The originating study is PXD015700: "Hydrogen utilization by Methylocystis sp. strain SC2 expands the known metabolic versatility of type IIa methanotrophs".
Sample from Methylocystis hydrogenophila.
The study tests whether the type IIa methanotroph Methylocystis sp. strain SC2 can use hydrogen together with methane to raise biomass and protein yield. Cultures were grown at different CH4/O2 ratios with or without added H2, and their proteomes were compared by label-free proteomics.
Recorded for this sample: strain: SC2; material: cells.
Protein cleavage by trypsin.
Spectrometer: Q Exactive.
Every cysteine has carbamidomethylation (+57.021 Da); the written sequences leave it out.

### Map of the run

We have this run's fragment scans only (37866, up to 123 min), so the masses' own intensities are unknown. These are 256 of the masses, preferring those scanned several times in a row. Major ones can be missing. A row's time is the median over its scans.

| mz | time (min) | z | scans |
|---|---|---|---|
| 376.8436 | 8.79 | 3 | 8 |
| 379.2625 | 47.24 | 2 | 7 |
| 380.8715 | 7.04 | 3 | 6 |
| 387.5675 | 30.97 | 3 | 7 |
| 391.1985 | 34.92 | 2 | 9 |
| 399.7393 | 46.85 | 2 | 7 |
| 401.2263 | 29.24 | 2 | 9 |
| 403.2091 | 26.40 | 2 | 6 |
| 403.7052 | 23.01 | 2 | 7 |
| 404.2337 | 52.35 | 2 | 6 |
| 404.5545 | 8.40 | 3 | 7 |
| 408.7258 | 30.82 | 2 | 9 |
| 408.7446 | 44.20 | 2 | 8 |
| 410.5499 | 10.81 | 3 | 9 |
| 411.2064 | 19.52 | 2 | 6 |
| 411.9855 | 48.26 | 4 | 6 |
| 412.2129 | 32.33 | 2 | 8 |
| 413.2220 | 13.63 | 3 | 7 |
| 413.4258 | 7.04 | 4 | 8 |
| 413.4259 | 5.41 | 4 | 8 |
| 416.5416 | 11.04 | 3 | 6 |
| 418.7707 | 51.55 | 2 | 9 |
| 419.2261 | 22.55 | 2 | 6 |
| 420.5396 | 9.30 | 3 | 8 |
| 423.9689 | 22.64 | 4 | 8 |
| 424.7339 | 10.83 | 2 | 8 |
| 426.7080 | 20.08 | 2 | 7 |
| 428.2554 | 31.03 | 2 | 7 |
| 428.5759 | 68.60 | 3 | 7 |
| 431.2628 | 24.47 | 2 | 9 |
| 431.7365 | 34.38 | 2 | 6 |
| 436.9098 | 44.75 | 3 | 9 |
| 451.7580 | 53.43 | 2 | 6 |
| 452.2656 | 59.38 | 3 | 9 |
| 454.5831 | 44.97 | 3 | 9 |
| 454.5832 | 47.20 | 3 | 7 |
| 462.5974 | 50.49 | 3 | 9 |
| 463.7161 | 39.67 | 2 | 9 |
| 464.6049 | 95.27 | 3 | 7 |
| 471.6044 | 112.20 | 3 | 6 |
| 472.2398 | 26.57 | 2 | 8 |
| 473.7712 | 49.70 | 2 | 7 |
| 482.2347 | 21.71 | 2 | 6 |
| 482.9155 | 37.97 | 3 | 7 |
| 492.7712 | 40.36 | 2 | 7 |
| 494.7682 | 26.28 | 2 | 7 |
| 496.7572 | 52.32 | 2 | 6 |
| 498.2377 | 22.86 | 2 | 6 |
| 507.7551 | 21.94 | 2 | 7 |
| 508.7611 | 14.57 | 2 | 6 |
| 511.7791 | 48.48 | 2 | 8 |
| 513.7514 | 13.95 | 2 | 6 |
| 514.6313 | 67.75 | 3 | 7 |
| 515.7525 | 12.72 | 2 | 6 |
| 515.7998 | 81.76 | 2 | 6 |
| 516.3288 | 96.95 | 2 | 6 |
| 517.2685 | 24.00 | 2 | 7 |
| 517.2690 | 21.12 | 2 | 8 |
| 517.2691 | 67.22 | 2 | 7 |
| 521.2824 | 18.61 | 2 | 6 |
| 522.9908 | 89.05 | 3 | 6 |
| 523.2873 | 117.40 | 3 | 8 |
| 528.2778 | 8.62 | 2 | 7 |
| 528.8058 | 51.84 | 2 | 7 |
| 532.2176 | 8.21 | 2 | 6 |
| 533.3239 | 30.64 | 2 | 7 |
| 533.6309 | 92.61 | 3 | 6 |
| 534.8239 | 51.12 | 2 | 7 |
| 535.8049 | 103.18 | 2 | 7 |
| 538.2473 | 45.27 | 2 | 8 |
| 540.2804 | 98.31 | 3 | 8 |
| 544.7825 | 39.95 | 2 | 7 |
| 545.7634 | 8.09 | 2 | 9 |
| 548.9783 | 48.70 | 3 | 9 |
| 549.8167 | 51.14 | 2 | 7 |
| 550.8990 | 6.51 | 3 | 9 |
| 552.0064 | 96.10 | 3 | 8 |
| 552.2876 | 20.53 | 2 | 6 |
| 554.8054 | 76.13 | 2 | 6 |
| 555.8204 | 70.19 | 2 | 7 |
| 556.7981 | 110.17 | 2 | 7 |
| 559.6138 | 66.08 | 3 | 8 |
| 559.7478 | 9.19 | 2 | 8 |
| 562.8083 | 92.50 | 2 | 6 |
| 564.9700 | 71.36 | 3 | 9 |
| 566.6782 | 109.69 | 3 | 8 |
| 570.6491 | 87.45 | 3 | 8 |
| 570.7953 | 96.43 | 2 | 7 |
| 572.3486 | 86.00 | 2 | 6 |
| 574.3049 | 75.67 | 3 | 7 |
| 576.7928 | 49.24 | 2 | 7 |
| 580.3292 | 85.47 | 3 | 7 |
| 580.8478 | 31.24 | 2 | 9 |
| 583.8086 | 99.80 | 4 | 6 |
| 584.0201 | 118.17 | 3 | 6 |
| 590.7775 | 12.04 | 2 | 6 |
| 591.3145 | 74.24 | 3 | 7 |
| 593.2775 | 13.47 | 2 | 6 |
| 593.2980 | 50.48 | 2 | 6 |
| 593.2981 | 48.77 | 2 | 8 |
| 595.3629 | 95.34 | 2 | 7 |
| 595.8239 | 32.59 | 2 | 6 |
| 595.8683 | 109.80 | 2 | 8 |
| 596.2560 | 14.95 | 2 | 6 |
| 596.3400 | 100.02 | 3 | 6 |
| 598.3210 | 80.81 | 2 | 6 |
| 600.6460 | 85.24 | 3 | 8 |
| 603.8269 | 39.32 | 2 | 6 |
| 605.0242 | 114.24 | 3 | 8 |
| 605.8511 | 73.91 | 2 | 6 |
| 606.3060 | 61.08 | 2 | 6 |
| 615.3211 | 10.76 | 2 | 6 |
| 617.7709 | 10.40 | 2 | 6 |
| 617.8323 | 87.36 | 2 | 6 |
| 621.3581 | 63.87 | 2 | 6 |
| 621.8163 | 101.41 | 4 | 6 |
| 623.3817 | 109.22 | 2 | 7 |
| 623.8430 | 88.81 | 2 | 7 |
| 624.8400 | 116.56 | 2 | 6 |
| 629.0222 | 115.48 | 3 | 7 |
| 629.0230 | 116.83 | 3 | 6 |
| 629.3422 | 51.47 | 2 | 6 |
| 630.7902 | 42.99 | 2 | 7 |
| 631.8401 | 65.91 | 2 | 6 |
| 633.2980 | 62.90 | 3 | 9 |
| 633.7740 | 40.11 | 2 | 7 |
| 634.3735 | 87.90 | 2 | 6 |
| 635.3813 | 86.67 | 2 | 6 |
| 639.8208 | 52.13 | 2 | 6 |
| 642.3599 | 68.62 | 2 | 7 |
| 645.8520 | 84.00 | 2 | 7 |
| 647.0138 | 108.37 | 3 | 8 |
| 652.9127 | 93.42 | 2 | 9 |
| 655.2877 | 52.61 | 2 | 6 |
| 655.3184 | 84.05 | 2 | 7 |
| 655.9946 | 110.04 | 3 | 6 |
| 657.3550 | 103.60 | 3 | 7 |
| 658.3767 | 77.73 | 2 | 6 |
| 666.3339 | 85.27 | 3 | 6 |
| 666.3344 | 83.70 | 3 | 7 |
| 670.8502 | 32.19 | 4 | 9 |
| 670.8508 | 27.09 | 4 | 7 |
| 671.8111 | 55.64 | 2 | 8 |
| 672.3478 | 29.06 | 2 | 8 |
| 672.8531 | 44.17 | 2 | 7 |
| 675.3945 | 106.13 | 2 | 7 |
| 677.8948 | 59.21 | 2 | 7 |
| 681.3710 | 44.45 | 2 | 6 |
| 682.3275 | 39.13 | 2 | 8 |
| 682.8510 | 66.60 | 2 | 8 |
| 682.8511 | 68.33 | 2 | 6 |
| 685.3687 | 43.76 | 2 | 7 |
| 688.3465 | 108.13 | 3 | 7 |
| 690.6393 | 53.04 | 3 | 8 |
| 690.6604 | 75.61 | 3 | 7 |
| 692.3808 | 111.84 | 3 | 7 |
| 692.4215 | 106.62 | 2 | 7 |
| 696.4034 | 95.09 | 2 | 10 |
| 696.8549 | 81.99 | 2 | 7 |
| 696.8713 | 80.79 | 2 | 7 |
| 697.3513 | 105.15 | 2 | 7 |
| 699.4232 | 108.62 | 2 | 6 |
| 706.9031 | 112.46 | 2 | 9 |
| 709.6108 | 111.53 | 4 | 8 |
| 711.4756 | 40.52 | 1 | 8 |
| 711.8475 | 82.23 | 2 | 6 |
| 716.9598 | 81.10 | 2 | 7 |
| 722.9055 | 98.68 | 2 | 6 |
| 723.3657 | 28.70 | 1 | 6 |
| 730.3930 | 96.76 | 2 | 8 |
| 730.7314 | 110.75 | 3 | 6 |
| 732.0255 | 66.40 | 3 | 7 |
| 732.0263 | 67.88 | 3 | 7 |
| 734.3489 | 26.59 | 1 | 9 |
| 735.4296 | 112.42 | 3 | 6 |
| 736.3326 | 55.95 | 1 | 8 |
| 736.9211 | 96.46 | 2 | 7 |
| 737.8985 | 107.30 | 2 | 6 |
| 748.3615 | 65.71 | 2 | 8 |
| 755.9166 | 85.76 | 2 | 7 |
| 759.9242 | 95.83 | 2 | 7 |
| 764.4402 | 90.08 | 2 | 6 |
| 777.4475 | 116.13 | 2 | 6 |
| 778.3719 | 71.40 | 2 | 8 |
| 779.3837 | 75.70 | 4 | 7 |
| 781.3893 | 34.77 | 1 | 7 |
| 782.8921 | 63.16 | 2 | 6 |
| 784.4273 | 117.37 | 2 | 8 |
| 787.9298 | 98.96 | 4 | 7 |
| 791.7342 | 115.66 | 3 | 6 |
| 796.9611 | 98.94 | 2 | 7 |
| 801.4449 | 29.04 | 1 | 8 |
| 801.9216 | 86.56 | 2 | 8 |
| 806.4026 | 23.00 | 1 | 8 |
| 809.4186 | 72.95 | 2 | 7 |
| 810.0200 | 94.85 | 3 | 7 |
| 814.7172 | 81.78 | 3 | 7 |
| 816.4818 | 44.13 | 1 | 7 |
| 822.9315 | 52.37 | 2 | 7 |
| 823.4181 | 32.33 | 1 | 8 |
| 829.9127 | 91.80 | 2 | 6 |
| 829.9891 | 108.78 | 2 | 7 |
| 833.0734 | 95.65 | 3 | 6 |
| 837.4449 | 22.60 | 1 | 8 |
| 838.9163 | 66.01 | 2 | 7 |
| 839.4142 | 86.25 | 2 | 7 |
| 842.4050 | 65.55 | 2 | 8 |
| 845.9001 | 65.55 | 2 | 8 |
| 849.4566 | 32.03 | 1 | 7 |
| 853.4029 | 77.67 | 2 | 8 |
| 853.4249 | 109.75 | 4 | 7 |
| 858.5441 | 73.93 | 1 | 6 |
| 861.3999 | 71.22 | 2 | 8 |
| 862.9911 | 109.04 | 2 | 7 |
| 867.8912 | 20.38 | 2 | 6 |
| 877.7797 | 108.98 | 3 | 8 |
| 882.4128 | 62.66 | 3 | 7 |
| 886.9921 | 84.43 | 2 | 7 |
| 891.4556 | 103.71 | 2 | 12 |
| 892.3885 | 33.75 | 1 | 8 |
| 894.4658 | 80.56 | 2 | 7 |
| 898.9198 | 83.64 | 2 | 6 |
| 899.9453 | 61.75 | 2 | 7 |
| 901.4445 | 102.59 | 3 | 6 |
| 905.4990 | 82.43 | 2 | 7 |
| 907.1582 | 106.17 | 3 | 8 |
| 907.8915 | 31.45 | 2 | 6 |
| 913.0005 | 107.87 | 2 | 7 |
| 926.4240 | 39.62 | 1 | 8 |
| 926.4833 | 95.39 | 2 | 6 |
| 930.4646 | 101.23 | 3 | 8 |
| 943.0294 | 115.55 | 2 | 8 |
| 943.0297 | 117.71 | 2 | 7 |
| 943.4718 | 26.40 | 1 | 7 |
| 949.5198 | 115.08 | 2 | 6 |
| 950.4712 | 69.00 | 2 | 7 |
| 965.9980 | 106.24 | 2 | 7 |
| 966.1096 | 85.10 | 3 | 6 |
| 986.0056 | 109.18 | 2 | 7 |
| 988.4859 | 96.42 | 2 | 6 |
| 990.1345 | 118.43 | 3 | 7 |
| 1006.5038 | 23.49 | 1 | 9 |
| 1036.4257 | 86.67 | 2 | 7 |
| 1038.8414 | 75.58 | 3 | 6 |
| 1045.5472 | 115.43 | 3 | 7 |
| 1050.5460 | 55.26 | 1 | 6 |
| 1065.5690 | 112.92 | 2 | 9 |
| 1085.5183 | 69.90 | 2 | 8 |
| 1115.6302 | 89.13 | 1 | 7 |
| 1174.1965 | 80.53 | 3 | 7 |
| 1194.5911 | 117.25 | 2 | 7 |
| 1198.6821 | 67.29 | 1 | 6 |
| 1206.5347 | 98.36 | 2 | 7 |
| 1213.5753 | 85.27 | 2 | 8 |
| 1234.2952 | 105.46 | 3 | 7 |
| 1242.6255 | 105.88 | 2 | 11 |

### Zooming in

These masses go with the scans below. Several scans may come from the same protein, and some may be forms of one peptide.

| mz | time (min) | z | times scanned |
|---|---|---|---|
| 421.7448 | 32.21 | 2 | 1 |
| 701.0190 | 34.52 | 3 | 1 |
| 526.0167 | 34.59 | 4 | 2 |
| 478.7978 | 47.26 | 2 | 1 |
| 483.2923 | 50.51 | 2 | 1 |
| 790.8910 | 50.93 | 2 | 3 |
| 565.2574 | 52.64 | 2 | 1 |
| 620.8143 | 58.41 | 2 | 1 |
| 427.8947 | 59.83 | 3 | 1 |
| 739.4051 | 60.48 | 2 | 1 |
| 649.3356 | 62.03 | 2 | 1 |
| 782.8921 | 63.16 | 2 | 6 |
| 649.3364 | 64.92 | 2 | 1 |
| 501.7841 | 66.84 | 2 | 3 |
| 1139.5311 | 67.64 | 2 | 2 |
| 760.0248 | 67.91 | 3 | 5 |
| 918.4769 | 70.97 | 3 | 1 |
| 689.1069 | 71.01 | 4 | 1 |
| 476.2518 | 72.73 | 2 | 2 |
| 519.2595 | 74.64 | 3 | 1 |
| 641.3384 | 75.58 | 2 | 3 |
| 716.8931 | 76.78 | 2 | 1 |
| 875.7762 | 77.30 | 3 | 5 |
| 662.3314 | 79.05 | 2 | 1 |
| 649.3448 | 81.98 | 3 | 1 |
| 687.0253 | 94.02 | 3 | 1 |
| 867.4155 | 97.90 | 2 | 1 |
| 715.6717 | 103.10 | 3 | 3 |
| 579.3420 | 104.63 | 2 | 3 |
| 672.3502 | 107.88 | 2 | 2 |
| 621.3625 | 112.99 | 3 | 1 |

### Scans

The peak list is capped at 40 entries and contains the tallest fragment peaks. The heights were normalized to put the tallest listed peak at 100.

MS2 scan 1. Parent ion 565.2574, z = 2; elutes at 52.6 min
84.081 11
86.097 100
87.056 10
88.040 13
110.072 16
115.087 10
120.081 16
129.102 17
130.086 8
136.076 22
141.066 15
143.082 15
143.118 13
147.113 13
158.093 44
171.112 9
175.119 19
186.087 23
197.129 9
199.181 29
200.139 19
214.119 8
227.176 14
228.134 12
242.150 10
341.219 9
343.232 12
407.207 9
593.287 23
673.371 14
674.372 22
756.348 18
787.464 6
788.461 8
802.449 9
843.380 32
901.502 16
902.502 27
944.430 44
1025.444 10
Ion assignments: 175.119 y1 +R; 407.207 y3 +TM; 593.287 y4 +W; 756.348 y5 +Y; 843.380 y6 +S; 944.430 y7 +T; 186.087 b2 +NA; 87.056 a1; 158.093 a2; 136.076 imm. Y
Best match: NATSYWTMR (confident, 99%)

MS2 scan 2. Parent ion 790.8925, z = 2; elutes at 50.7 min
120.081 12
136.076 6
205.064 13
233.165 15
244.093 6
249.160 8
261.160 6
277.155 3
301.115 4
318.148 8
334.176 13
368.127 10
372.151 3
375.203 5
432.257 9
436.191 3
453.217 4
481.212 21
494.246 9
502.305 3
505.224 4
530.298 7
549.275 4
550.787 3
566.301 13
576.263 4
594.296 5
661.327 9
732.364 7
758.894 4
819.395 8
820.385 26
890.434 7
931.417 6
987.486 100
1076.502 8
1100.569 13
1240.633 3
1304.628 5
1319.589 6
Ion assignments: 432.257 y4; 661.327 y7 +GGD; 732.364 y8 +A; 819.395 y9 +S; 890.434 y10 +A; 987.486 y11 +P; 494.246 y11++; 1100.569 y12 +L; 550.787 y12++; 1304.628 y14 +GM[Oxidation]; 277.155 b2 +LY; 334.176 b3 +G; 481.212 b4 +M[Oxidation]; 594.296 b5 +L; 1240.633 y14-CH4SO; 530.298 b5-CH4SO; 249.160 a2; 453.217 a4; 566.301 a5; 758.894 prec-CH4SO++; 205.064 internal-GM[Oxidation]; 244.093 internal-GDA; 301.115 internal-AGGD; 318.148 internal-GM[Oxidation]L; 368.127 internal-YGM[Oxidation]; 136.076 imm. Y
Best match: LYGM[Oxidation]LPASAGGDASVR (confident, 99%)

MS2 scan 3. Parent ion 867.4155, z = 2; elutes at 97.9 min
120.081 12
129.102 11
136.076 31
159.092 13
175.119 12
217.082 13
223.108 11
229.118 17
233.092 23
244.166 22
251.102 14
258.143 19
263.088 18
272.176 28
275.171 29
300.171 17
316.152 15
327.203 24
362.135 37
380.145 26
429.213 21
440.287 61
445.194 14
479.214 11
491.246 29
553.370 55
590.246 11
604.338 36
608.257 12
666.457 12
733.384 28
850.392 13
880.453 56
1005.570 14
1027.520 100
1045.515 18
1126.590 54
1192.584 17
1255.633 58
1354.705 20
Ion assignments: none made
Best match: unknown

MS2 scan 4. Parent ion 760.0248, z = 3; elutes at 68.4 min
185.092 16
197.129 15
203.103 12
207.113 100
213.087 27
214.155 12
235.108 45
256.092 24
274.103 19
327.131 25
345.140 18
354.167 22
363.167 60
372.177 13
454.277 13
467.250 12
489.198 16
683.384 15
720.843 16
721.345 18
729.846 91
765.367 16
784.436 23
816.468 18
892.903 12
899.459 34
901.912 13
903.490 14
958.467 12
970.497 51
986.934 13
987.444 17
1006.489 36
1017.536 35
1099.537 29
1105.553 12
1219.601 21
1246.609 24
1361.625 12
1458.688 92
Ion assignments: 454.277 y4; 683.384 y6 +TQ; 784.436 y7 +T; 899.459 y8 +D; 970.497 y9 +A; 1099.537 y10 +E; 1246.609 y11 +F; 1361.625 y12 +D; 1458.688 y13 +P; 729.846 y13++; 765.367 y14++ +A; 901.912 y17++ +GDT; 235.108 b2 +SF; 363.167 b3 +Q; 720.843 y13-H2O++; 892.903 y17-H2O++; 207.113 a2; 185.092 internal-PD-CO; 203.103 internal-TT; 213.087 internal-PD; 256.092 internal-GDT-H2O; 274.103 internal-GDT; 345.140 internal-GDTA; 489.198 internal-PDFE; 721.345 y13-H2O++ 13C
Best match: SFQIGDTAPDFEADTTQGHIK (confident, 99%)

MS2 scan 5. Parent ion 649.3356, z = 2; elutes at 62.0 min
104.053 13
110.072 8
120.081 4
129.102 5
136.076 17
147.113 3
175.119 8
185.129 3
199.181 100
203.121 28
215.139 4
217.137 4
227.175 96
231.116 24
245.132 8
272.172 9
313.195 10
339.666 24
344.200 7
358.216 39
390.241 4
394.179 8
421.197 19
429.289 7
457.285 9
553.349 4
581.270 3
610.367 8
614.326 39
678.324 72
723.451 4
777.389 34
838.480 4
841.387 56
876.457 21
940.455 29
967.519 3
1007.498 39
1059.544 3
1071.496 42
Ion assignments: 175.119 y1 +R; 581.270 y5; 678.324 y6 +P; 339.666 y6++; 841.387 y7 +Y; 421.197 y7++; 940.455 y8 +V; 1071.496 y9 +M; 227.175 b2 +LI; 358.216 b3 +M; 457.285 b4 +V; 614.326 y6-CH4SO; 777.389 y7-CH4SO; 876.457 y8-CH4SO; 1007.498 y9-CH4SO; 199.181 a2; 429.289 a4; 203.121 internal-MV-CO; 217.137 internal-IM-CO; 231.116 internal-MV; 245.132 internal-IM; 344.200 internal-IMV; 394.179 internal-MVY; 104.053 imm. M; 136.076 imm. Y
Best match: LIMVYPM[Oxidation]TTGR (confident, 99%)

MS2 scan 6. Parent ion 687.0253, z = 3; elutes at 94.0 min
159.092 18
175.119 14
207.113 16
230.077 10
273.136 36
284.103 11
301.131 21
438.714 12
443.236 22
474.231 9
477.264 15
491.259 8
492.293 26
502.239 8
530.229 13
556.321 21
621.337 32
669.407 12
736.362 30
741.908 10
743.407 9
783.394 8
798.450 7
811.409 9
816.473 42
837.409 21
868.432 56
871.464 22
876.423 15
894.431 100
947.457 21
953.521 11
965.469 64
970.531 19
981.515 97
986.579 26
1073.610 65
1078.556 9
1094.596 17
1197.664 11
Ion assignments: 743.407 y6; 871.464 y8 +GA; 970.531 y9 +V; 1197.664 y11 +NI; 798.450 y14++ +VWI; 230.077 b3 +GDG; 159.092 imm. W
Best match: GDGAYVWINIVGAPIRDDK (probable, 90%)
Looks chimeric with: NWSGIFIIGPNR/2 at m/z 687.37, with 175.119 y1; 301.131 b2; 443.236 y4; 556.321 y5; 669.407 y6; 816.473 y7; 986.579 y9; 1073.610 y10

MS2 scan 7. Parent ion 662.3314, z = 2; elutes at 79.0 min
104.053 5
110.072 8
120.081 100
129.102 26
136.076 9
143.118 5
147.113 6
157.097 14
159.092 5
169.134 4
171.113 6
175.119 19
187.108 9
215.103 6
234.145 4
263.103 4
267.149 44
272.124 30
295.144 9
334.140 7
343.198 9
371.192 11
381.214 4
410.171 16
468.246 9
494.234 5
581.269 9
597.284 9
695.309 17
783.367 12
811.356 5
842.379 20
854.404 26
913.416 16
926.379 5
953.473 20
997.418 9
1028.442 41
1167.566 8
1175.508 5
Ion assignments: 147.113 y1 +K; 234.145 y2 +S; 381.214 y3 +F; 468.246 y4 +S; 597.284 y5 +E; 783.367 y6 +W; 854.404 y7 +A; 953.473 y8 +V; 1167.566 y10 +DV; 157.097 b2 +GV; 272.124 b3 +D; 371.192 b4 +V; 129.102 a2; 343.198 a4; 143.118 internal-VA-CO; 171.113 internal-VA; 187.108 internal-VD-CO; 215.103 internal-VD; 120.081 imm. F; 159.092 imm. W
Best match: GVDVVAWESFSK (confident, 99%)

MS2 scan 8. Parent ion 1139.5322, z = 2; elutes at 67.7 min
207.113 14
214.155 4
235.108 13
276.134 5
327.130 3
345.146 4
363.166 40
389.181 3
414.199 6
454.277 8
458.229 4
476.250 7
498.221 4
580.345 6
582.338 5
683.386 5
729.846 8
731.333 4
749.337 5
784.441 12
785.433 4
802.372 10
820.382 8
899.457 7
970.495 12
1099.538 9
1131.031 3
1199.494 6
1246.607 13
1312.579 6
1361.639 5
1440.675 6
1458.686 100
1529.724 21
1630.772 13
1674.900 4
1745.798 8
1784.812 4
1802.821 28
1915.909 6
The same neutral mass as scan 4, at another charge. Shared peaks include scan 4's y6, y8, y9, y10, y11, y12, y13 and y13++.
Ion assignments: 454.277 y4; 582.338 y5 +Q; 683.386 y6 +T; 899.457 y8 +DT; 970.495 y9 +A; 1099.538 y10 +E; 1246.607 y11 +F; 1361.639 y12 +D; 1458.686 y13 +P; 729.846 y13++; 1529.724 y14 +A; 1630.772 y15 +T; 1745.798 y16 +D; 1802.821 y17 +G; 1915.909 y18 +I; 235.108 b2 +SF; 363.166 b3 +Q; 476.250 b4 +I; 820.382 b8; 1440.675 y13-H2O; 1784.812 y17-H2O; 731.333 b7-H2O; 802.372 b8-H2O; 207.113 a2; 1131.031 prec-NH3++; 276.134 internal-FQ; 414.199 internal-QIGD
Best match: SFQIGDTAPDFEADTTQGHIK (confident, 99%)

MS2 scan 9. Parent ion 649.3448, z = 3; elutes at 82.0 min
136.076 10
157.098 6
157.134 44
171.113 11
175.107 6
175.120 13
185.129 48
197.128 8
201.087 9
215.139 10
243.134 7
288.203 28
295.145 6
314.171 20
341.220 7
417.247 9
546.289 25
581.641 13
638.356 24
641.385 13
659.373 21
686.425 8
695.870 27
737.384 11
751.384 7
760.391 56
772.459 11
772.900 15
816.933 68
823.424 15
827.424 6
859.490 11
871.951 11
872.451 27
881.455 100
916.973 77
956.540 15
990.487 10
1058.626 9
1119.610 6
Ion assignments: none made
Best match: not identified

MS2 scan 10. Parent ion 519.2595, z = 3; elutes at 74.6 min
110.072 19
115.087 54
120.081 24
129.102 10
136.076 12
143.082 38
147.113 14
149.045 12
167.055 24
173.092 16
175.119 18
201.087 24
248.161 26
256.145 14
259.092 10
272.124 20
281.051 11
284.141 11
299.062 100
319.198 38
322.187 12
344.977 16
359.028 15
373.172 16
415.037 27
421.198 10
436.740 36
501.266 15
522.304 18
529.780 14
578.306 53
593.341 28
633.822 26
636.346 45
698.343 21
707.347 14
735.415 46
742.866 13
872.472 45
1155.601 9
Ion assignments: 175.119 y1 +R; 322.187 y2 +F; 636.346 y5 +SNL; 735.415 y6 +V; 872.472 y7 +H; 436.740 y7++; 529.780 y8++ +W; 1155.601 y9 +P; 578.306 y9++; 707.347 y11++ +EE; 742.866 y12++ +A; 143.082 b2 +AA; 272.124 b3 +E; 633.822 y10-H2O++; 698.343 y11-H2O++; 115.087 a2; 173.092 internal-AE-CO; 201.087 internal-AE; 256.145 internal-PW-CO; 259.092 internal-EE; 284.141 internal-PW; 421.198 internal-PWH; 110.072 imm. H; 120.081 imm. F
Best match: AAEEPWHVSNLFR (confident, 99%)

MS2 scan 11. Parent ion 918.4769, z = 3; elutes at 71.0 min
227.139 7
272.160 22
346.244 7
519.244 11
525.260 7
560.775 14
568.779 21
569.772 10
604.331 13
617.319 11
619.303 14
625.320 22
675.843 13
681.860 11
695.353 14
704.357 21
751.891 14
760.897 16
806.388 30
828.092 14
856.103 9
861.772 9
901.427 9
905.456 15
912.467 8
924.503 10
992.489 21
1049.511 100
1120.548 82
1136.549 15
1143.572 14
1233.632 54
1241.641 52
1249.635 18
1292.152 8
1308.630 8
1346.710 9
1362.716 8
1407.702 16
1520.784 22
Ion assignments: 346.244 y3 +AKK; 604.331 y5 +EE; 806.388 y7 +SD; 905.456 y8 +V; 992.489 y9 +S; 1049.511 y10 +G; 525.260 y10++; 1120.548 y11 +A; 560.775 y11++; 1233.632 y12 +I; 617.319 y12++; 1346.710 y13 +I; 1143.572 y21++; 1241.641 y23++ +PV; 828.092 y23+++; 1292.152 y24++ +T; 861.772 y24+++; 272.160 b3 +VAT; 924.503 b8; 1308.630 b12; 1407.702 b13 +V; 704.357 b13++; 1520.784 b14 +I; 760.897 b14++; 695.353 b13-H2O++; 751.891 b14-H2O++; 912.467 prec-H2O+++
Best match: VATPVNWRPGDDVIIAGSVSDEEAKK (confident, 99%)

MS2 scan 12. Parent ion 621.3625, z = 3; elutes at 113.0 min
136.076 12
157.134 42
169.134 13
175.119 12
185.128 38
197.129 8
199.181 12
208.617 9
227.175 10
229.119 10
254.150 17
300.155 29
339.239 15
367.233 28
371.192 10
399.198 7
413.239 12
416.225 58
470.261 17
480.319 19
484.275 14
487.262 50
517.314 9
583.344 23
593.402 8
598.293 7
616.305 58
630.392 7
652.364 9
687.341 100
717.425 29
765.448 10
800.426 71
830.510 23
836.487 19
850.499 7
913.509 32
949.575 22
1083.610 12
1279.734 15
Ion assignments: 175.119 y1 +R; 416.225 y4 +PSG; 208.617 y4++; 487.262 y5 +A; 616.305 y6 +E; 687.341 y7 +A; 800.426 y8 +I; 913.509 y9 +I; 1083.610 y11 +GI; 1279.734 y13 +PV; 185.128 b2 +AL; 413.239 b4 +LD; 484.275 b5 +A; 583.344 b6 +V; 836.487 b9 +PVG; 949.575 b10 +I; 399.198 y4-NH3; 598.293 y6-H2O; 157.134 a2; 169.134 internal-VP-CO; 197.129 internal-VP; 199.181 internal-LL-CO; 227.175 internal-LL; 229.119 internal-LD; 254.150 internal-PVG; 367.233 internal-AVPV; 480.319 internal-PVGII; 593.402 internal-PVGIII
Best match: ALLDAVPVGIIIAEAPSGR (confident, 99%)
Looks chimeric with: ADLLLSIIASAR/2 at m/z 621.87, with 300.155 b3; 630.392 y6; 717.425 y7; 830.510 y8

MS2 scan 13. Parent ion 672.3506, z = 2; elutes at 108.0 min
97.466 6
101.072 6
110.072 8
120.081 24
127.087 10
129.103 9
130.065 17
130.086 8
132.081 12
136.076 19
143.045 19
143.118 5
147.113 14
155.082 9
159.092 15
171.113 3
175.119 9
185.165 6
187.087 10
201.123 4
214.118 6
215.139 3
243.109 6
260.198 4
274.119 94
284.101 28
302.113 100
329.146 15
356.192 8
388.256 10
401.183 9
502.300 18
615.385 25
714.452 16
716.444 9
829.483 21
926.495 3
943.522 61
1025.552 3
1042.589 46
Ion assignments: 147.113 y1 +K; 260.198 y2 +L; 388.256 y3 +Q; 502.300 y4 +N; 615.385 y5 +L; 714.452 y6 +V; 829.483 y7 +D; 943.522 y8 +N; 1042.589 y9 +V; 302.113 b2 +DW; 401.183 b3 +V; 129.103 y1-H2O; 130.086 y1-NH3; 926.495 y8-NH3; 284.101 b2-H2O; 274.119 a2; 214.118 internal-VN; 243.109 internal-NQ; 329.146 internal-VND; 356.192 internal-LNQ; 101.072 imm. Q; 159.092 imm. W
Best match: DWVNDVLNQLK (confident, 99%)

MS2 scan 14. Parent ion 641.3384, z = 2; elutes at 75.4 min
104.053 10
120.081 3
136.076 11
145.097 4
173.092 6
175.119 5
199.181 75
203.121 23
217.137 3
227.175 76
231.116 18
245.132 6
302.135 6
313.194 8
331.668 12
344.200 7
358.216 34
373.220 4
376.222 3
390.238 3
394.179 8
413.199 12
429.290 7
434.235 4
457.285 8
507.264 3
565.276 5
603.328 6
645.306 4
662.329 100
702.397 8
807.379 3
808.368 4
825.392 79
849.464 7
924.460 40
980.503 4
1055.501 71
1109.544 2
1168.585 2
Against scan 5, this peptide measures about 15.99 Da lighter. Recurring here: that scan's b2, b3, b4 and y1. Shifted by that mass, divided by the ion's charge: scan 5's y5 to 565.276, y6 to 662.329, y6++ to 331.668, y7 to 825.392, y7++ to 413.199.
Ion assignments: 175.119 y1 +R; 434.235 y4 +TTG; 565.276 y5 +M; 662.329 y6 +P; 331.668 y6++; 825.392 y7 +Y; 413.199 y7++; 924.460 y8 +V; 1055.501 y9 +M; 1168.585 y10 +I; 227.175 b2 +LI; 358.216 b3 +M; 457.285 b4 +V; 645.306 y6-NH3; 807.379 y7-H2O; 808.368 y7-NH3; 199.181 a2; 429.290 a4; 203.121 internal-MV-CO; 217.137 internal-IM-CO; 231.116 internal-MV; 245.132 internal-IM; 344.200 internal-IMV; 394.179 internal-MVY; 507.264 internal-IMVY; 104.053 imm. M; 136.076 imm. Y
Best match: LIMVYPMTTGR (confident, 99%)

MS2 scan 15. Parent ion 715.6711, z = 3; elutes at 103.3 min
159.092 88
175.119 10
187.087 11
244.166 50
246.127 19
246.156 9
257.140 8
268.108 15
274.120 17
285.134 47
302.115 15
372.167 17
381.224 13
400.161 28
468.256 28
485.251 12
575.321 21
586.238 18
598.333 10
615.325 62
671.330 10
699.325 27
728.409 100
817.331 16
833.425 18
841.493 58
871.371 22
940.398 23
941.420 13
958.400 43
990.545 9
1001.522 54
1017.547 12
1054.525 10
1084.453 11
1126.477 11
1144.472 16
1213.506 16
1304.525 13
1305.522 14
Ion assignments: 244.166 y2 +PK; 381.224 y3 +H; 468.256 y4 +S; 615.325 y5 +F; 728.409 y6 +L; 841.493 y7 +I; 1001.522 y8 +C; 285.134 b2 +FH; 400.161 b3 +D; 586.238 b4 +W; 699.325 b5 +I; 871.371 b7 +GD; 958.400 b8 +S; 1144.472 b9 +W; 1304.525 b10 +C; 940.398 b8-H2O; 1126.477 b9-H2O; 257.140 a2; 372.167 a3; 671.330 a5; 274.120 internal-SW; 302.115 internal-DW; 485.251 internal-LFSH; 159.092 imm. W; 1305.522 b10 13C
Best match: FHDWIGDSWCILFSHPK (confident, 99%)

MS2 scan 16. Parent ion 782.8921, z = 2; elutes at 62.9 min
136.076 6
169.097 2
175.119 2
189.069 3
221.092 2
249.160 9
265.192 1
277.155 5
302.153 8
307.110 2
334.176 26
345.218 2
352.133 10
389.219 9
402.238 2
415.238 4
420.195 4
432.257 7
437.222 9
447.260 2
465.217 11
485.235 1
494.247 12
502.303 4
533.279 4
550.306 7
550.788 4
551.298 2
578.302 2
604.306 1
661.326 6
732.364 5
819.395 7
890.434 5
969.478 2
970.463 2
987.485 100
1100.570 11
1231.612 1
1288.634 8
Against scan 2, the neutral mass is about 16.00 Da lighter. Recurring here: that scan's y7, y8, y9, y10, y11, y11++, y12 and y12++. Moved by the same mass: scan 2's b4 to 465.217, b5 to 578.302, y14 to 1288.634.
Ion assignments: 175.119 y1 +R; 432.257 y4 +ASV; 604.306 y6 +GD; 661.326 y7 +G; 732.364 y8 +A; 819.395 y9 +S; 890.434 y10 +A; 987.485 y11 +P; 494.247 y11++; 1100.570 y12 +L; 550.788 y12++; 1231.612 y13 +M; 1288.634 y14 +G; 277.155 b2 +LY; 334.176 b3 +G; 465.217 b4 +M; 578.302 b5 +L; 969.478 y11-H2O; 970.463 y11-NH3; 249.160 a2; 437.222 a4; 550.306 a5; 169.097 internal-PA; 189.069 internal-GM; 221.092 internal-YG; 302.153 internal-GML; 352.133 internal-YGM; 136.076 imm. Y
Best match: LYGMLPASAGGDASVR (confident, 99%)

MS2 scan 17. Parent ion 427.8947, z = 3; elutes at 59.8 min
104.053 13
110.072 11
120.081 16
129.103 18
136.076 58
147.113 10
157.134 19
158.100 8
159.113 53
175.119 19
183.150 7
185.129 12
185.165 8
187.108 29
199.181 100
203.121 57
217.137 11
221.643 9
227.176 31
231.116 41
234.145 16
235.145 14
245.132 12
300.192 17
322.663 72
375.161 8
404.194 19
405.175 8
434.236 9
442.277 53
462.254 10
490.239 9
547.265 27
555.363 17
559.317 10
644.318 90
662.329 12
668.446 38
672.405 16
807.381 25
The same neutral mass as scan 14, in a different charge state, but 16 min earlier. Shared peaks include scan 14's b2, y1, y4 and y6.
Ion assignments: 175.119 y1 +R; 434.236 y4 +TTG; 662.329 y6 +PM; 227.176 b2 +LI; 547.265 y5-H2O; 644.318 y6-H2O; 322.663 y6-H2O++; 807.381 y7-H2O; 404.194 y7-H2O++; 199.181 a2; 203.121 internal-MV-CO; 217.137 internal-IM-CO; 231.116 internal-MV; 245.132 internal-IM; 104.053 imm. M; 136.076 imm. Y
Best match: LIMVYPMTTGR (probable, 90%)

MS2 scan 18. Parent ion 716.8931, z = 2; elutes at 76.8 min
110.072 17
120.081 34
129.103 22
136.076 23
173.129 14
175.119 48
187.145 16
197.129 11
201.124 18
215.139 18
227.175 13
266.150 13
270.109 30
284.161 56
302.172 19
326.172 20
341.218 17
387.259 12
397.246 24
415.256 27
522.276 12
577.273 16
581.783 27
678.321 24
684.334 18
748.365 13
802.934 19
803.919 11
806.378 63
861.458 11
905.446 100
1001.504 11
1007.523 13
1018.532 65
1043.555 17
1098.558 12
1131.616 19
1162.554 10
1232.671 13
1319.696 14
Ion assignments: 175.119 y1 +R; 577.273 y4 +SWE; 678.321 y5 +T; 806.378 y6 +Q; 905.446 y7 +V; 1018.532 y8 +L; 1131.616 y9 +L; 1232.671 y10 +T; 1319.696 y11 +S; 201.124 b2 +IS; 302.172 b3 +T; 415.256 b4 +L; 1001.504 y8-NH3; 284.161 b3-H2O; 397.246 b4-H2O; 173.129 a2; 387.259 a4; 187.145 internal-TL-CO; 197.129 internal-TL-H2O; 215.139 internal-TL; 227.175 internal-LL; 341.218 internal-LVQ
Best match: ISTLLVQTSWER (confident, 99%)

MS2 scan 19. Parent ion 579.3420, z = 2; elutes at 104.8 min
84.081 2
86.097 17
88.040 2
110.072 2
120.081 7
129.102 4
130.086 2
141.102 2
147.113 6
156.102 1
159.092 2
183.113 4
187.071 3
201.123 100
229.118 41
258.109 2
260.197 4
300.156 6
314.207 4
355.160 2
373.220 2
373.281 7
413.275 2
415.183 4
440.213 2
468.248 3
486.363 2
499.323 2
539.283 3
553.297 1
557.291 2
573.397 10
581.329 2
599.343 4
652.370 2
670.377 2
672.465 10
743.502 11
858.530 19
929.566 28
Ion assignments: 147.113 y1 +K; 260.197 y2 +L; 373.281 y3 +L; 486.363 y4 +L; 201.123 b2 +LS; 557.291 b5 +ELN; 129.102 y1-H2O; 130.086 y1-NH3; 183.113 b2-H2O; 539.283 b5-H2O; 229.118 internal-DL; 84.081 imm. K-NH3; 86.097 imm. L/I; 88.040 imm. D
Best match: LSELNDLLLK (probable, 90%)

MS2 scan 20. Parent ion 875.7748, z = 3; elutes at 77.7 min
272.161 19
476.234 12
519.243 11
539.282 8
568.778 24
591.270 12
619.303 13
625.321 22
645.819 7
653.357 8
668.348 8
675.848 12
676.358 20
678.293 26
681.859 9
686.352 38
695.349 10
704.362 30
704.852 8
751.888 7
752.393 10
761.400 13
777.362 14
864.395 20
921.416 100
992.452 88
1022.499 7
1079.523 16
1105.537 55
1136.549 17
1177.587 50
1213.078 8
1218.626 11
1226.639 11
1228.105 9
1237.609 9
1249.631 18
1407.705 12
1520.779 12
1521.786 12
Compared with scan 11, the neutral mass is about 128.11 Da lighter. The peaks in common include scan 11's b3, b13, b13++ and b14. Moved by the same mass: that scan's y5 to 476.234 (y4 here), y7 to 678.293 (y6 here), y8 to 777.362 (y7 here), y9 to 864.395 (y8 here), y10 to 921.416 (y9 here).
Ion assignments: 476.234 y4; 591.270 y5 +D; 678.293 y6 +S; 777.362 y7 +V; 864.395 y8 +S; 921.416 y9 +G; 992.452 y10 +A; 1105.537 y11 +I; 1218.626 y12 +I; 1022.499 y19++; 1079.523 y20++ +N; 1177.587 y22++ +PV; 1228.105 y23++ +T; 272.161 b3 +VAT; 1407.705 b13; 704.362 b13++; 1520.779 b14 +I; 645.819 b12-H2O++; 695.349 b13-H2O++; 751.888 b14-H2O++; 752.393 b14-NH3++; 1521.786 b14 13C
Best match: VATPVNWRPGDDVIIAGSVSDEEAK (confident, 99%)

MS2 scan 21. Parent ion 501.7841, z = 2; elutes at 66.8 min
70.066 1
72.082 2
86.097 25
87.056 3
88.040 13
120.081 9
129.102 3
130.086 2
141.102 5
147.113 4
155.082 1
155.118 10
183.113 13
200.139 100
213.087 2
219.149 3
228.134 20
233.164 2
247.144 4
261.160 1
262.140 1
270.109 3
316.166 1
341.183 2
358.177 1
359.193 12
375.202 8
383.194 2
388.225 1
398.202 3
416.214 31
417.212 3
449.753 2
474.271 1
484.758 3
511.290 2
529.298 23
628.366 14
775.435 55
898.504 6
Ion assignments: 147.113 y1 +K; 262.140 y2 +D; 359.193 y3 +P; 416.214 y4 +G; 529.298 y5 +I; 628.366 y6 +V; 775.435 y7 +F; 388.225 y7++; 228.134 b2 +NI; 375.202 b3 +F; 474.271 b4 +V; 129.102 y1-H2O; 130.086 y1-NH3; 341.183 y3-H2O; 398.202 y4-H2O; 511.290 y5-H2O; 358.177 b3-NH3; 87.056 a1; 200.139 a2; 155.082 internal-GP; 213.087 internal-PD; 219.149 internal-FV-CO; 233.164 internal-IF-CO; 247.144 internal-FV; 261.160 internal-IF; 270.109 internal-GPD; 383.194 internal-IGPD; 70.066 imm. P; 72.082 imm. V; 86.097 imm. L/I; 88.040 imm. D; 120.081 imm. F
Best match: NIFVIGPDK (confident, 99%)

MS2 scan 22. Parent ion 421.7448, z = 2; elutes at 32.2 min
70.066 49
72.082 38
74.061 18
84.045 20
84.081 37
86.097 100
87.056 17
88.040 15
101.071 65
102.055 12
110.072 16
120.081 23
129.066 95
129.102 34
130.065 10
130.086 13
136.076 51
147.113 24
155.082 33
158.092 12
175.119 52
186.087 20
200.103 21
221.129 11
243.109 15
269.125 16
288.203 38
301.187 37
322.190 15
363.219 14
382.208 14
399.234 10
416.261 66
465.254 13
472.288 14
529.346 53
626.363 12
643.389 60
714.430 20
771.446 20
Ion assignments: 175.119 y1 +R; 288.203 y2 +L; 416.261 y3 +Q; 529.346 y4 +L; 643.389 y5 +N; 714.430 y6 +A; 771.446 y7 +G; 129.066 b2 +AG; 200.103 b3 +A; 158.092 y1-NH3; 399.234 y3-NH3; 626.363 y5-NH3; 101.071 a2; 186.087 internal-AN; 243.109 internal-GAN; 84.045 imm. Q-NH3; 86.097 imm. L/I; 87.056 imm. N
Best match: AGANLQLR (confident, 99%)

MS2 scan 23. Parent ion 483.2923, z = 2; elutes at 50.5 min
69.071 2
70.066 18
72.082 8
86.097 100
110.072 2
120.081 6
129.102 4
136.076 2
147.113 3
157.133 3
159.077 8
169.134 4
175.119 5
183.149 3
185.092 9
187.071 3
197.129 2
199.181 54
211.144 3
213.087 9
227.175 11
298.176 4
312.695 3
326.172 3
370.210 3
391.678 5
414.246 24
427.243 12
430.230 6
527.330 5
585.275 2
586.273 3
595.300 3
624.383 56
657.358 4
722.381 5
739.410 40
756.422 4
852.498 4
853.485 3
Ion assignments: 175.119 y1 +R; 414.246 y4 +PAA; 527.330 y5 +L; 624.383 y6 +P; 312.695 y6++; 739.410 y7 +D; 370.210 y7++; 852.498 y8 +I; 227.175 b2 +II; 722.381 y7-NH3; 199.181 a2; 183.149 internal-PL-CO; 185.092 internal-DP-CO; 211.144 internal-PL; 213.087 internal-DP; 326.172 internal-IDP; 70.066 imm. P; 86.097 imm. L/I
Best match: IIDPLPAAR (confident, 99%)

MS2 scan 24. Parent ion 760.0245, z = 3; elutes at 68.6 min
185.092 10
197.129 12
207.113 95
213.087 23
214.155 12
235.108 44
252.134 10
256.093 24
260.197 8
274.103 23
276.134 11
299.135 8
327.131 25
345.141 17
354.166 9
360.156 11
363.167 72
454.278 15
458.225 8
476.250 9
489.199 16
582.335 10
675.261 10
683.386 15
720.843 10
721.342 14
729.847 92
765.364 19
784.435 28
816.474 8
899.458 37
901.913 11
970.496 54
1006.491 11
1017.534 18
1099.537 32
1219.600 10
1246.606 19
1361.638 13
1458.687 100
Same precursor as scan 4 and at about the same time. The peaks in common include scan 4's y9, y10, y11, y12, y13, y13++, y14++ and y17++.
Ion assignments: 260.197 y2 +IK; 454.278 y4 +GH; 582.335 y5 +Q; 683.386 y6 +T; 784.435 y7 +T; 899.458 y8 +D; 970.496 y9 +A; 1099.537 y10 +E; 1246.606 y11 +F; 1361.638 y12 +D; 1458.687 y13 +P; 729.847 y13++; 765.364 y14++ +A; 901.913 y17++ +GDT; 235.108 b2 +SF; 363.167 b3 +Q; 476.250 b4 +I; 720.843 y13-H2O++; 207.113 a2; 185.092 internal-PD-CO; 213.087 internal-PD; 256.093 internal-GDT-H2O; 274.103 internal-GDT; 276.134 internal-FQ; 345.141 internal-GDTA; 360.156 internal-PDF; 489.199 internal-PDFE; 675.261 internal-PDFEAD; 721.342 y13-H2O++ 13C
Best match: SFQIGDTAPDFEADTTQGHIK (confident, 99%)

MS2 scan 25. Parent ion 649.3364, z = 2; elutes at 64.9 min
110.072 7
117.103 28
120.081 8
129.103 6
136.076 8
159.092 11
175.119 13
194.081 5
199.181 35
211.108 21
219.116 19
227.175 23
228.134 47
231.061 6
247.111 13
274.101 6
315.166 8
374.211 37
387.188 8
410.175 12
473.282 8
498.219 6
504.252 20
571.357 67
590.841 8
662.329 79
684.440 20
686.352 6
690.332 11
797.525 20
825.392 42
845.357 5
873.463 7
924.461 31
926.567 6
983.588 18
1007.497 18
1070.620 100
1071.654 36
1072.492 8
Against scan 17, this peptide measures about 16.00 Da heavier. Shared peaks include that scan's b2, y1 and y6.
Ion assignments: 175.119 y1 +R; 662.329 y6; 825.392 y7 +Y; 924.461 y8 +V; 227.175 b2 +LI; 374.211 b3 +M[Oxidation]; 473.282 b4 +V; 1007.497 y9-CH4SO; 199.181 a2; 410.175 internal-M[Oxidation]VY; 136.076 imm. Y
Best match: LIM[Oxidation]VYPMTTGR (confident, 99%)

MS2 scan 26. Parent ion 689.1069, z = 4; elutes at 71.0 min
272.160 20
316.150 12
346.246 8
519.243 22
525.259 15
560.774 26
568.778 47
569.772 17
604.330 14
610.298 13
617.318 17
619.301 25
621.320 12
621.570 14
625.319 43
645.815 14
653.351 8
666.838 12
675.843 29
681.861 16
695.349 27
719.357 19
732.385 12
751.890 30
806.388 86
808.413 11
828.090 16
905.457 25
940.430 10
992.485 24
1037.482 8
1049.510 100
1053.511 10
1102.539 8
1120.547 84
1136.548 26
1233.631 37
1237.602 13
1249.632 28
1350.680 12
Same neutral mass as scan 11, in a different charge state and at about the same time. Shared peaks include scan 11's y9, y10, y10++, y11, y11++, y12, y12++ and y23+++.
Ion assignments: 346.246 y3 +AKK; 604.330 y5 +EE; 719.357 y6 +D; 806.388 y7 +S; 905.457 y8 +V; 992.485 y9 +S; 1049.510 y10 +G; 525.259 y10++; 1120.547 y11 +A; 560.774 y11++; 1233.631 y12 +I; 617.318 y12++; 828.090 y23+++; 621.320 y23++++; 272.160 b3 +VAT; 1102.539 y11-H2O; 645.815 b12-H2O++; 695.349 b13-H2O++; 751.890 b14-H2O++; 653.351 internal-PVNWR; 621.570 y23++++ 13C
Best match: VATPVNWRPGDDVIIAGSVSDEEAKK (probable, 90%)

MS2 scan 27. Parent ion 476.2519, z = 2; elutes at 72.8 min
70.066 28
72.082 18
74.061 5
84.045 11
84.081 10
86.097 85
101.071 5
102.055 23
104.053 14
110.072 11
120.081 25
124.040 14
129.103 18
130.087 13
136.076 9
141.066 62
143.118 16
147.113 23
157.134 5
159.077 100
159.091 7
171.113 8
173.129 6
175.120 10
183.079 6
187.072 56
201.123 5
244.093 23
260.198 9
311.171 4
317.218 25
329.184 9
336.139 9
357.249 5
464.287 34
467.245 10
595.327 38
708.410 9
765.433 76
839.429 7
Ion assignments: 147.113 y1 +K; 260.198 y2 +L; 317.218 y3 +G; 464.287 y4 +F; 595.327 y5 +M; 708.410 y6 +L; 765.433 y7 +G; 187.072 b2 +GE; 244.093 b3 +G; 129.103 y1-H2O; 130.087 y1-NH3; 159.077 a2; 467.245 prec-H2O++; 143.118 internal-GL-CO; 171.113 internal-GL; 336.139 internal-MFG; 84.045 imm. E-H2O; 84.081 imm. K-NH3; 86.097 imm. L/I; 102.055 imm. E; 104.053 imm. M; 120.081 imm. F
Best match: GEGLMFGLK (confident, 99%)

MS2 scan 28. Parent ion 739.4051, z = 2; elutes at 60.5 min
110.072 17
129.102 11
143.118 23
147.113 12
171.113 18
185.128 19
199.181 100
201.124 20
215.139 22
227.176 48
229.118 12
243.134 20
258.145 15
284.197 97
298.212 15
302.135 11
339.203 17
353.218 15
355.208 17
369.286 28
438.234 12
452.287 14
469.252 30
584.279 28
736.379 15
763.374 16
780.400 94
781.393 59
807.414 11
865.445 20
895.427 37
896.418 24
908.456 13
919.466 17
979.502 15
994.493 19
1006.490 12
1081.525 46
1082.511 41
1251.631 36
Ion assignments: 147.113 y1 +K; 355.208 y3 +HA; 469.252 y4 +N; 584.279 y5 +D; 780.400 y7 +PV; 895.427 y8 +D; 994.493 y9 +V; 1081.525 y10 +S; 1251.631 y12 +GL; 227.176 b2 +II; 284.197 b3 +G; 129.102 y1-H2O; 201.124 y2-NH3; 763.374 y7-NH3; 199.181 a2; 143.118 internal-IG-CO; 171.113 internal-IG; 258.145 internal-GLS; 302.135 internal-SVD; 110.072 imm. H
Best match: IIGLSVDPVDNHAK (confident, 99%)

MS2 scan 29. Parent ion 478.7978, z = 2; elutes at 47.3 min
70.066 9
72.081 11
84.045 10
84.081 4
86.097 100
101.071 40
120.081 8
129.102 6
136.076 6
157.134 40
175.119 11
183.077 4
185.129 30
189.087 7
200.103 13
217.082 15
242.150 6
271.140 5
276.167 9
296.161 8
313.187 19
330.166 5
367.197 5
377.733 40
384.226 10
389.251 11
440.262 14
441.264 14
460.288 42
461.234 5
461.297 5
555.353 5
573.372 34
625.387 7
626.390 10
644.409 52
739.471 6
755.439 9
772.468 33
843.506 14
Ion assignments: 175.119 y1 +R; 276.167 y2 +T; 389.251 y3 +L; 460.288 y4 +A; 573.372 y5 +I; 644.409 y6 +A; 772.468 y7 +Q; 843.506 y8 +A; 185.129 b2 +LA; 313.187 b3 +Q; 384.226 b4 +A; 755.439 y7-NH3; 377.733 y7-H2O++; 296.161 b3-NH3; 367.197 b4-NH3; 157.134 a2; 200.103 internal-AQ; 271.140 internal-AQA; 84.045 imm. Q-NH3; 86.097 imm. L/I; 101.071 imm. Q
Best match: LAQAIALTR (confident, 99%)

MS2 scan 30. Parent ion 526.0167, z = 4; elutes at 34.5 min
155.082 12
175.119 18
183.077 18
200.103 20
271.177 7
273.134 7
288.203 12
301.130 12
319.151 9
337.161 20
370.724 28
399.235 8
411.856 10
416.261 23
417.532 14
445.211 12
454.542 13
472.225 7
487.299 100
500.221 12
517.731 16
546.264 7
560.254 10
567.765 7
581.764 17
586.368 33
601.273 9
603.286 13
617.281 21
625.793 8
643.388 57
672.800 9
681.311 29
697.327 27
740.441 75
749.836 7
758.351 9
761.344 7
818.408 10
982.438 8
Ion assignments: 175.119 y1 +R; 288.203 y2 +I; 416.261 y3 +Q; 487.299 y4 +A; 586.368 y5 +V; 643.388 y6 +G; 740.441 y7 +P; 370.724 y7++; 200.103 b2 +AQ; 337.161 b3 +H; 500.221 b4 +Y; 601.273 b5 +T; 560.254 b9++; 617.281 b10++ +N; 411.856 b10+++; 681.311 b11++ +Q; 454.542 b11+++; 758.351 b13++ +PG; 271.177 y2-NH3; 399.235 y3-NH3; 183.077 b2-NH3; 319.151 b3-H2O; 672.800 b11-NH3++; 749.836 b13-NH3++; 155.082 internal-PG; 273.134 internal-HY-CO; 301.130 internal-HY; 761.344 internal-PHFHNQ
Best match: AQHYTPHFHNQPGVAQIR (confident, 99%)

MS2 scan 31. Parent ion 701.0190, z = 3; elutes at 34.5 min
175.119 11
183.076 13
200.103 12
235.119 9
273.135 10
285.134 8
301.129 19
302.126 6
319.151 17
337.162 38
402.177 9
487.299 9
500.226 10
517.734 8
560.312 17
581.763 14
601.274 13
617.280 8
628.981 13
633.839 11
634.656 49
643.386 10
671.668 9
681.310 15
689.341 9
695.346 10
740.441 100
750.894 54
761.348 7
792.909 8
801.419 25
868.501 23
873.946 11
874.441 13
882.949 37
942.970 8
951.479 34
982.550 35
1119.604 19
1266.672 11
The same neutral mass as scan 30, in a different charge state and at about the same time. Shared peaks include that scan's b4, b5, b10++, b11++, y1, y4, y6 and y7.
Ion assignments: 175.119 y1 +R; 487.299 y4 +AQI; 643.386 y6 +GV; 740.441 y7 +P; 868.501 y8 +Q; 982.550 y9 +N; 1119.604 y10 +H; 1266.672 y11 +F; 633.839 y11++; 750.894 y13++ +PH; 801.419 y14++ +T; 882.949 y15++ +Y; 951.479 y16++ +H; 634.656 y16+++; 200.103 b2 +AQ; 337.162 b3 +H; 500.226 b4 +Y; 601.274 b5 +T; 617.280 b10++; 681.310 b11++ +Q; 792.909 y14-NH3++; 873.946 y15-H2O++; 874.441 y15-NH3++; 942.970 y16-NH3++; 183.076 b2-NH3; 319.151 b3-H2O; 695.346 prec-NH3+++; 235.119 internal-PH; 273.135 internal-HY-CO; 285.134 internal-HF; 301.129 internal-HY; 402.177 internal-HYT; 761.348 internal-PHFHNQ
Best match: AQHYTPHFHNQPGVAQIR (confident, 99%)

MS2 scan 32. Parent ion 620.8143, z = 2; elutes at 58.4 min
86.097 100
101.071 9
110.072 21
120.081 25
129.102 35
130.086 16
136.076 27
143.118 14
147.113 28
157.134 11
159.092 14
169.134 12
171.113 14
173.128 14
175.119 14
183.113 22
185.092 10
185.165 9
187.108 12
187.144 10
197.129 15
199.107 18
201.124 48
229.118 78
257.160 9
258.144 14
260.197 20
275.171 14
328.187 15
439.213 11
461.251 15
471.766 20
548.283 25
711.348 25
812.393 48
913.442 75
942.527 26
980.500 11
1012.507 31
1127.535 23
Ion assignments: 147.113 y1 +K; 275.171 y2 +Q; 461.251 y3 +W; 548.283 y4 +S; 711.348 y5 +Y; 812.393 y6 +T; 913.442 y7 +T; 1012.507 y8 +V; 1127.535 y9 +D; 229.118 b2 +LD; 328.187 b3 +V; 129.102 y1-H2O; 130.086 y1-NH3; 257.160 y2-H2O; 258.144 y2-NH3; 201.124 a2; 86.097 imm. L/I; 101.071 imm. Q; 136.076 imm. Y; 159.092 imm. W
Best match: LDVTTYSWQK (confident, 99%)

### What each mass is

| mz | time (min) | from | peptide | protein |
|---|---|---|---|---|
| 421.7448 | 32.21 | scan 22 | AGANLQLR | Blue-light-activated histidine kinase (A0A3G8M8D5) |
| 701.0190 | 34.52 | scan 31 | AQHYTPHFHNQPGVAQIR | Zinc-finger domain-containing protein (A0A3G8M6W8) |
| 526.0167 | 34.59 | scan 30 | AQHYTPHFHNQPGVAQIR | Zinc-finger domain-containing protein (A0A3G8M6W8) |
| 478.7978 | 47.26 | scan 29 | LAQAIALTR | phosphoserine transaminase (A0ABX6EKQ0) |
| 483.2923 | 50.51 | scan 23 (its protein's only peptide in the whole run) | IIDPLPAAR | DUF1214 domain-containing protein (A0ABX6EHC8) (rests on one peptide) |
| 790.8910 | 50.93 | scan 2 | LYGM[Oxidation]LPASAGGDASVR | Peroxiredoxin (A0ABX6EE89) |
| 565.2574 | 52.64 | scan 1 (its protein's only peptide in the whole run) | NATSYWTMR | SxtJ (A0ABX6EJB5) (rests on one peptide) |
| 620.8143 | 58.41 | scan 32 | LDVTTYSWQK | phosphoserine transaminase (A0ABX6EKQ0) |
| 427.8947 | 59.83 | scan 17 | LIMVYPMTTGR | Peroxiredoxin (A0ABX6EE89) |
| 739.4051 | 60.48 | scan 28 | IIGLSVDPVDNHAK | Peroxiredoxin (A0ABX6EE89) |
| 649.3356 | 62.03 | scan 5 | LIMVYPM[Oxidation]TTGR | Peroxiredoxin (A0ABX6EE89) |
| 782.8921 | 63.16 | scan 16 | LYGMLPASAGGDASVR | Peroxiredoxin (A0ABX6EE89) |
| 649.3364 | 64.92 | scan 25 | LIM[Oxidation]VYPMTTGR | Peroxiredoxin (A0ABX6EE89) |
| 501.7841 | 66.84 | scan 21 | NIFVIGPDK | Peroxiredoxin (A0ABX6EE89) |
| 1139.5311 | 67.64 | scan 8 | SFQIGDTAPDFEADTTQGHIK | a variant or close relative of Peroxiredoxin (A0ABX6EE89) |
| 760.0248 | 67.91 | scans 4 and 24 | SFQIGDTAPDFEADTTQGHIK | a variant or close relative of Peroxiredoxin (A0ABX6EE89) |
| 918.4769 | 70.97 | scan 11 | VATPVNWRPGDDVIIAGSVSDEEAKK | Peroxiredoxin (A0ABX6EE89) |
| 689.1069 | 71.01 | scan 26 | VATPVNWRPGDDVIIAGSVSDEEAKK | Peroxiredoxin (A0ABX6EE89) |
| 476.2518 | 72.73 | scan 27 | GEGLMFGLK | argD |
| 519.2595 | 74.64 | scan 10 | AAEEPWHVSNLFR | argD |
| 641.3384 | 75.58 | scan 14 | LIMVYPMTTGR | Peroxiredoxin (A0ABX6EE89) |
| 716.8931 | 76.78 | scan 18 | ISTLLVQTSWER | Blue-light-activated histidine kinase (A0A3G8M8D5) |
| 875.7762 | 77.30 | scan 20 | VATPVNWRPGDDVIIAGSVSDEEAK | Peroxiredoxin (A0ABX6EE89) |
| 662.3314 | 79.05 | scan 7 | GVDVVAWESFSK | phosphoserine transaminase (A0ABX6EKQ0) |
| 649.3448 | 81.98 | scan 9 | not assigned | - |
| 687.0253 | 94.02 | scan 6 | GDGAYVWINIVGAPIRDDK | Blue-light-activated histidine kinase (A0A3G8M8D5) |
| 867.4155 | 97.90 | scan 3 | not assigned | - |
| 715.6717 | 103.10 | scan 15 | FHDWIGDSWCILFSHPK | Peroxiredoxin (A0ABX6EE89) |
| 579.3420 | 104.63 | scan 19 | LSELNDLLLK | Blue-light-activated histidine kinase (A0A3G8M8D5) |
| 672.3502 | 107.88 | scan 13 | DWVNDVLNQLK | phosphoserine transaminase (A0ABX6EKQ0) |
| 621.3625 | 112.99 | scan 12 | ALLDAVPVGIIIAEAPSGR | Blue-light-activated histidine kinase (A0A3G8M8D5) |

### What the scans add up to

- Scans 2, 4, 5, 8, 11, 14, 15, 16, 17, 20, 21, 24, 25, 26 and 28: 8 peptides of Peroxiredoxin (F7D13_02415, A0ABX6EE89, Methylocystis rosea) or of its close relatives.
- Scans 6, 12, 18, 19 and 22: 5 peptides of Blue-light-activated histidine kinase (EHO51_15605, A0A3G8M8D5, Methylocystis rosea). These scans cover residues 138-147, 155-181, 245-263 and 335-346 of its 478 residues.
- Scans 7, 13, 29 and 32: 4 peptides of phosphoserine transaminase (F7D13_10825, A0ABX6EKQ0, Methylocystis rosea). These scans cover residues 53-61, 95-117 and 188-197 of its 393 residues.
- Scans 10 and 27: 2 peptides of Acetylornithine aminotransferase (argD, A0ABX6EIZ1, Methylocystis rosea). These scans cover residues 58-70 and 326-334 of its 398 residues.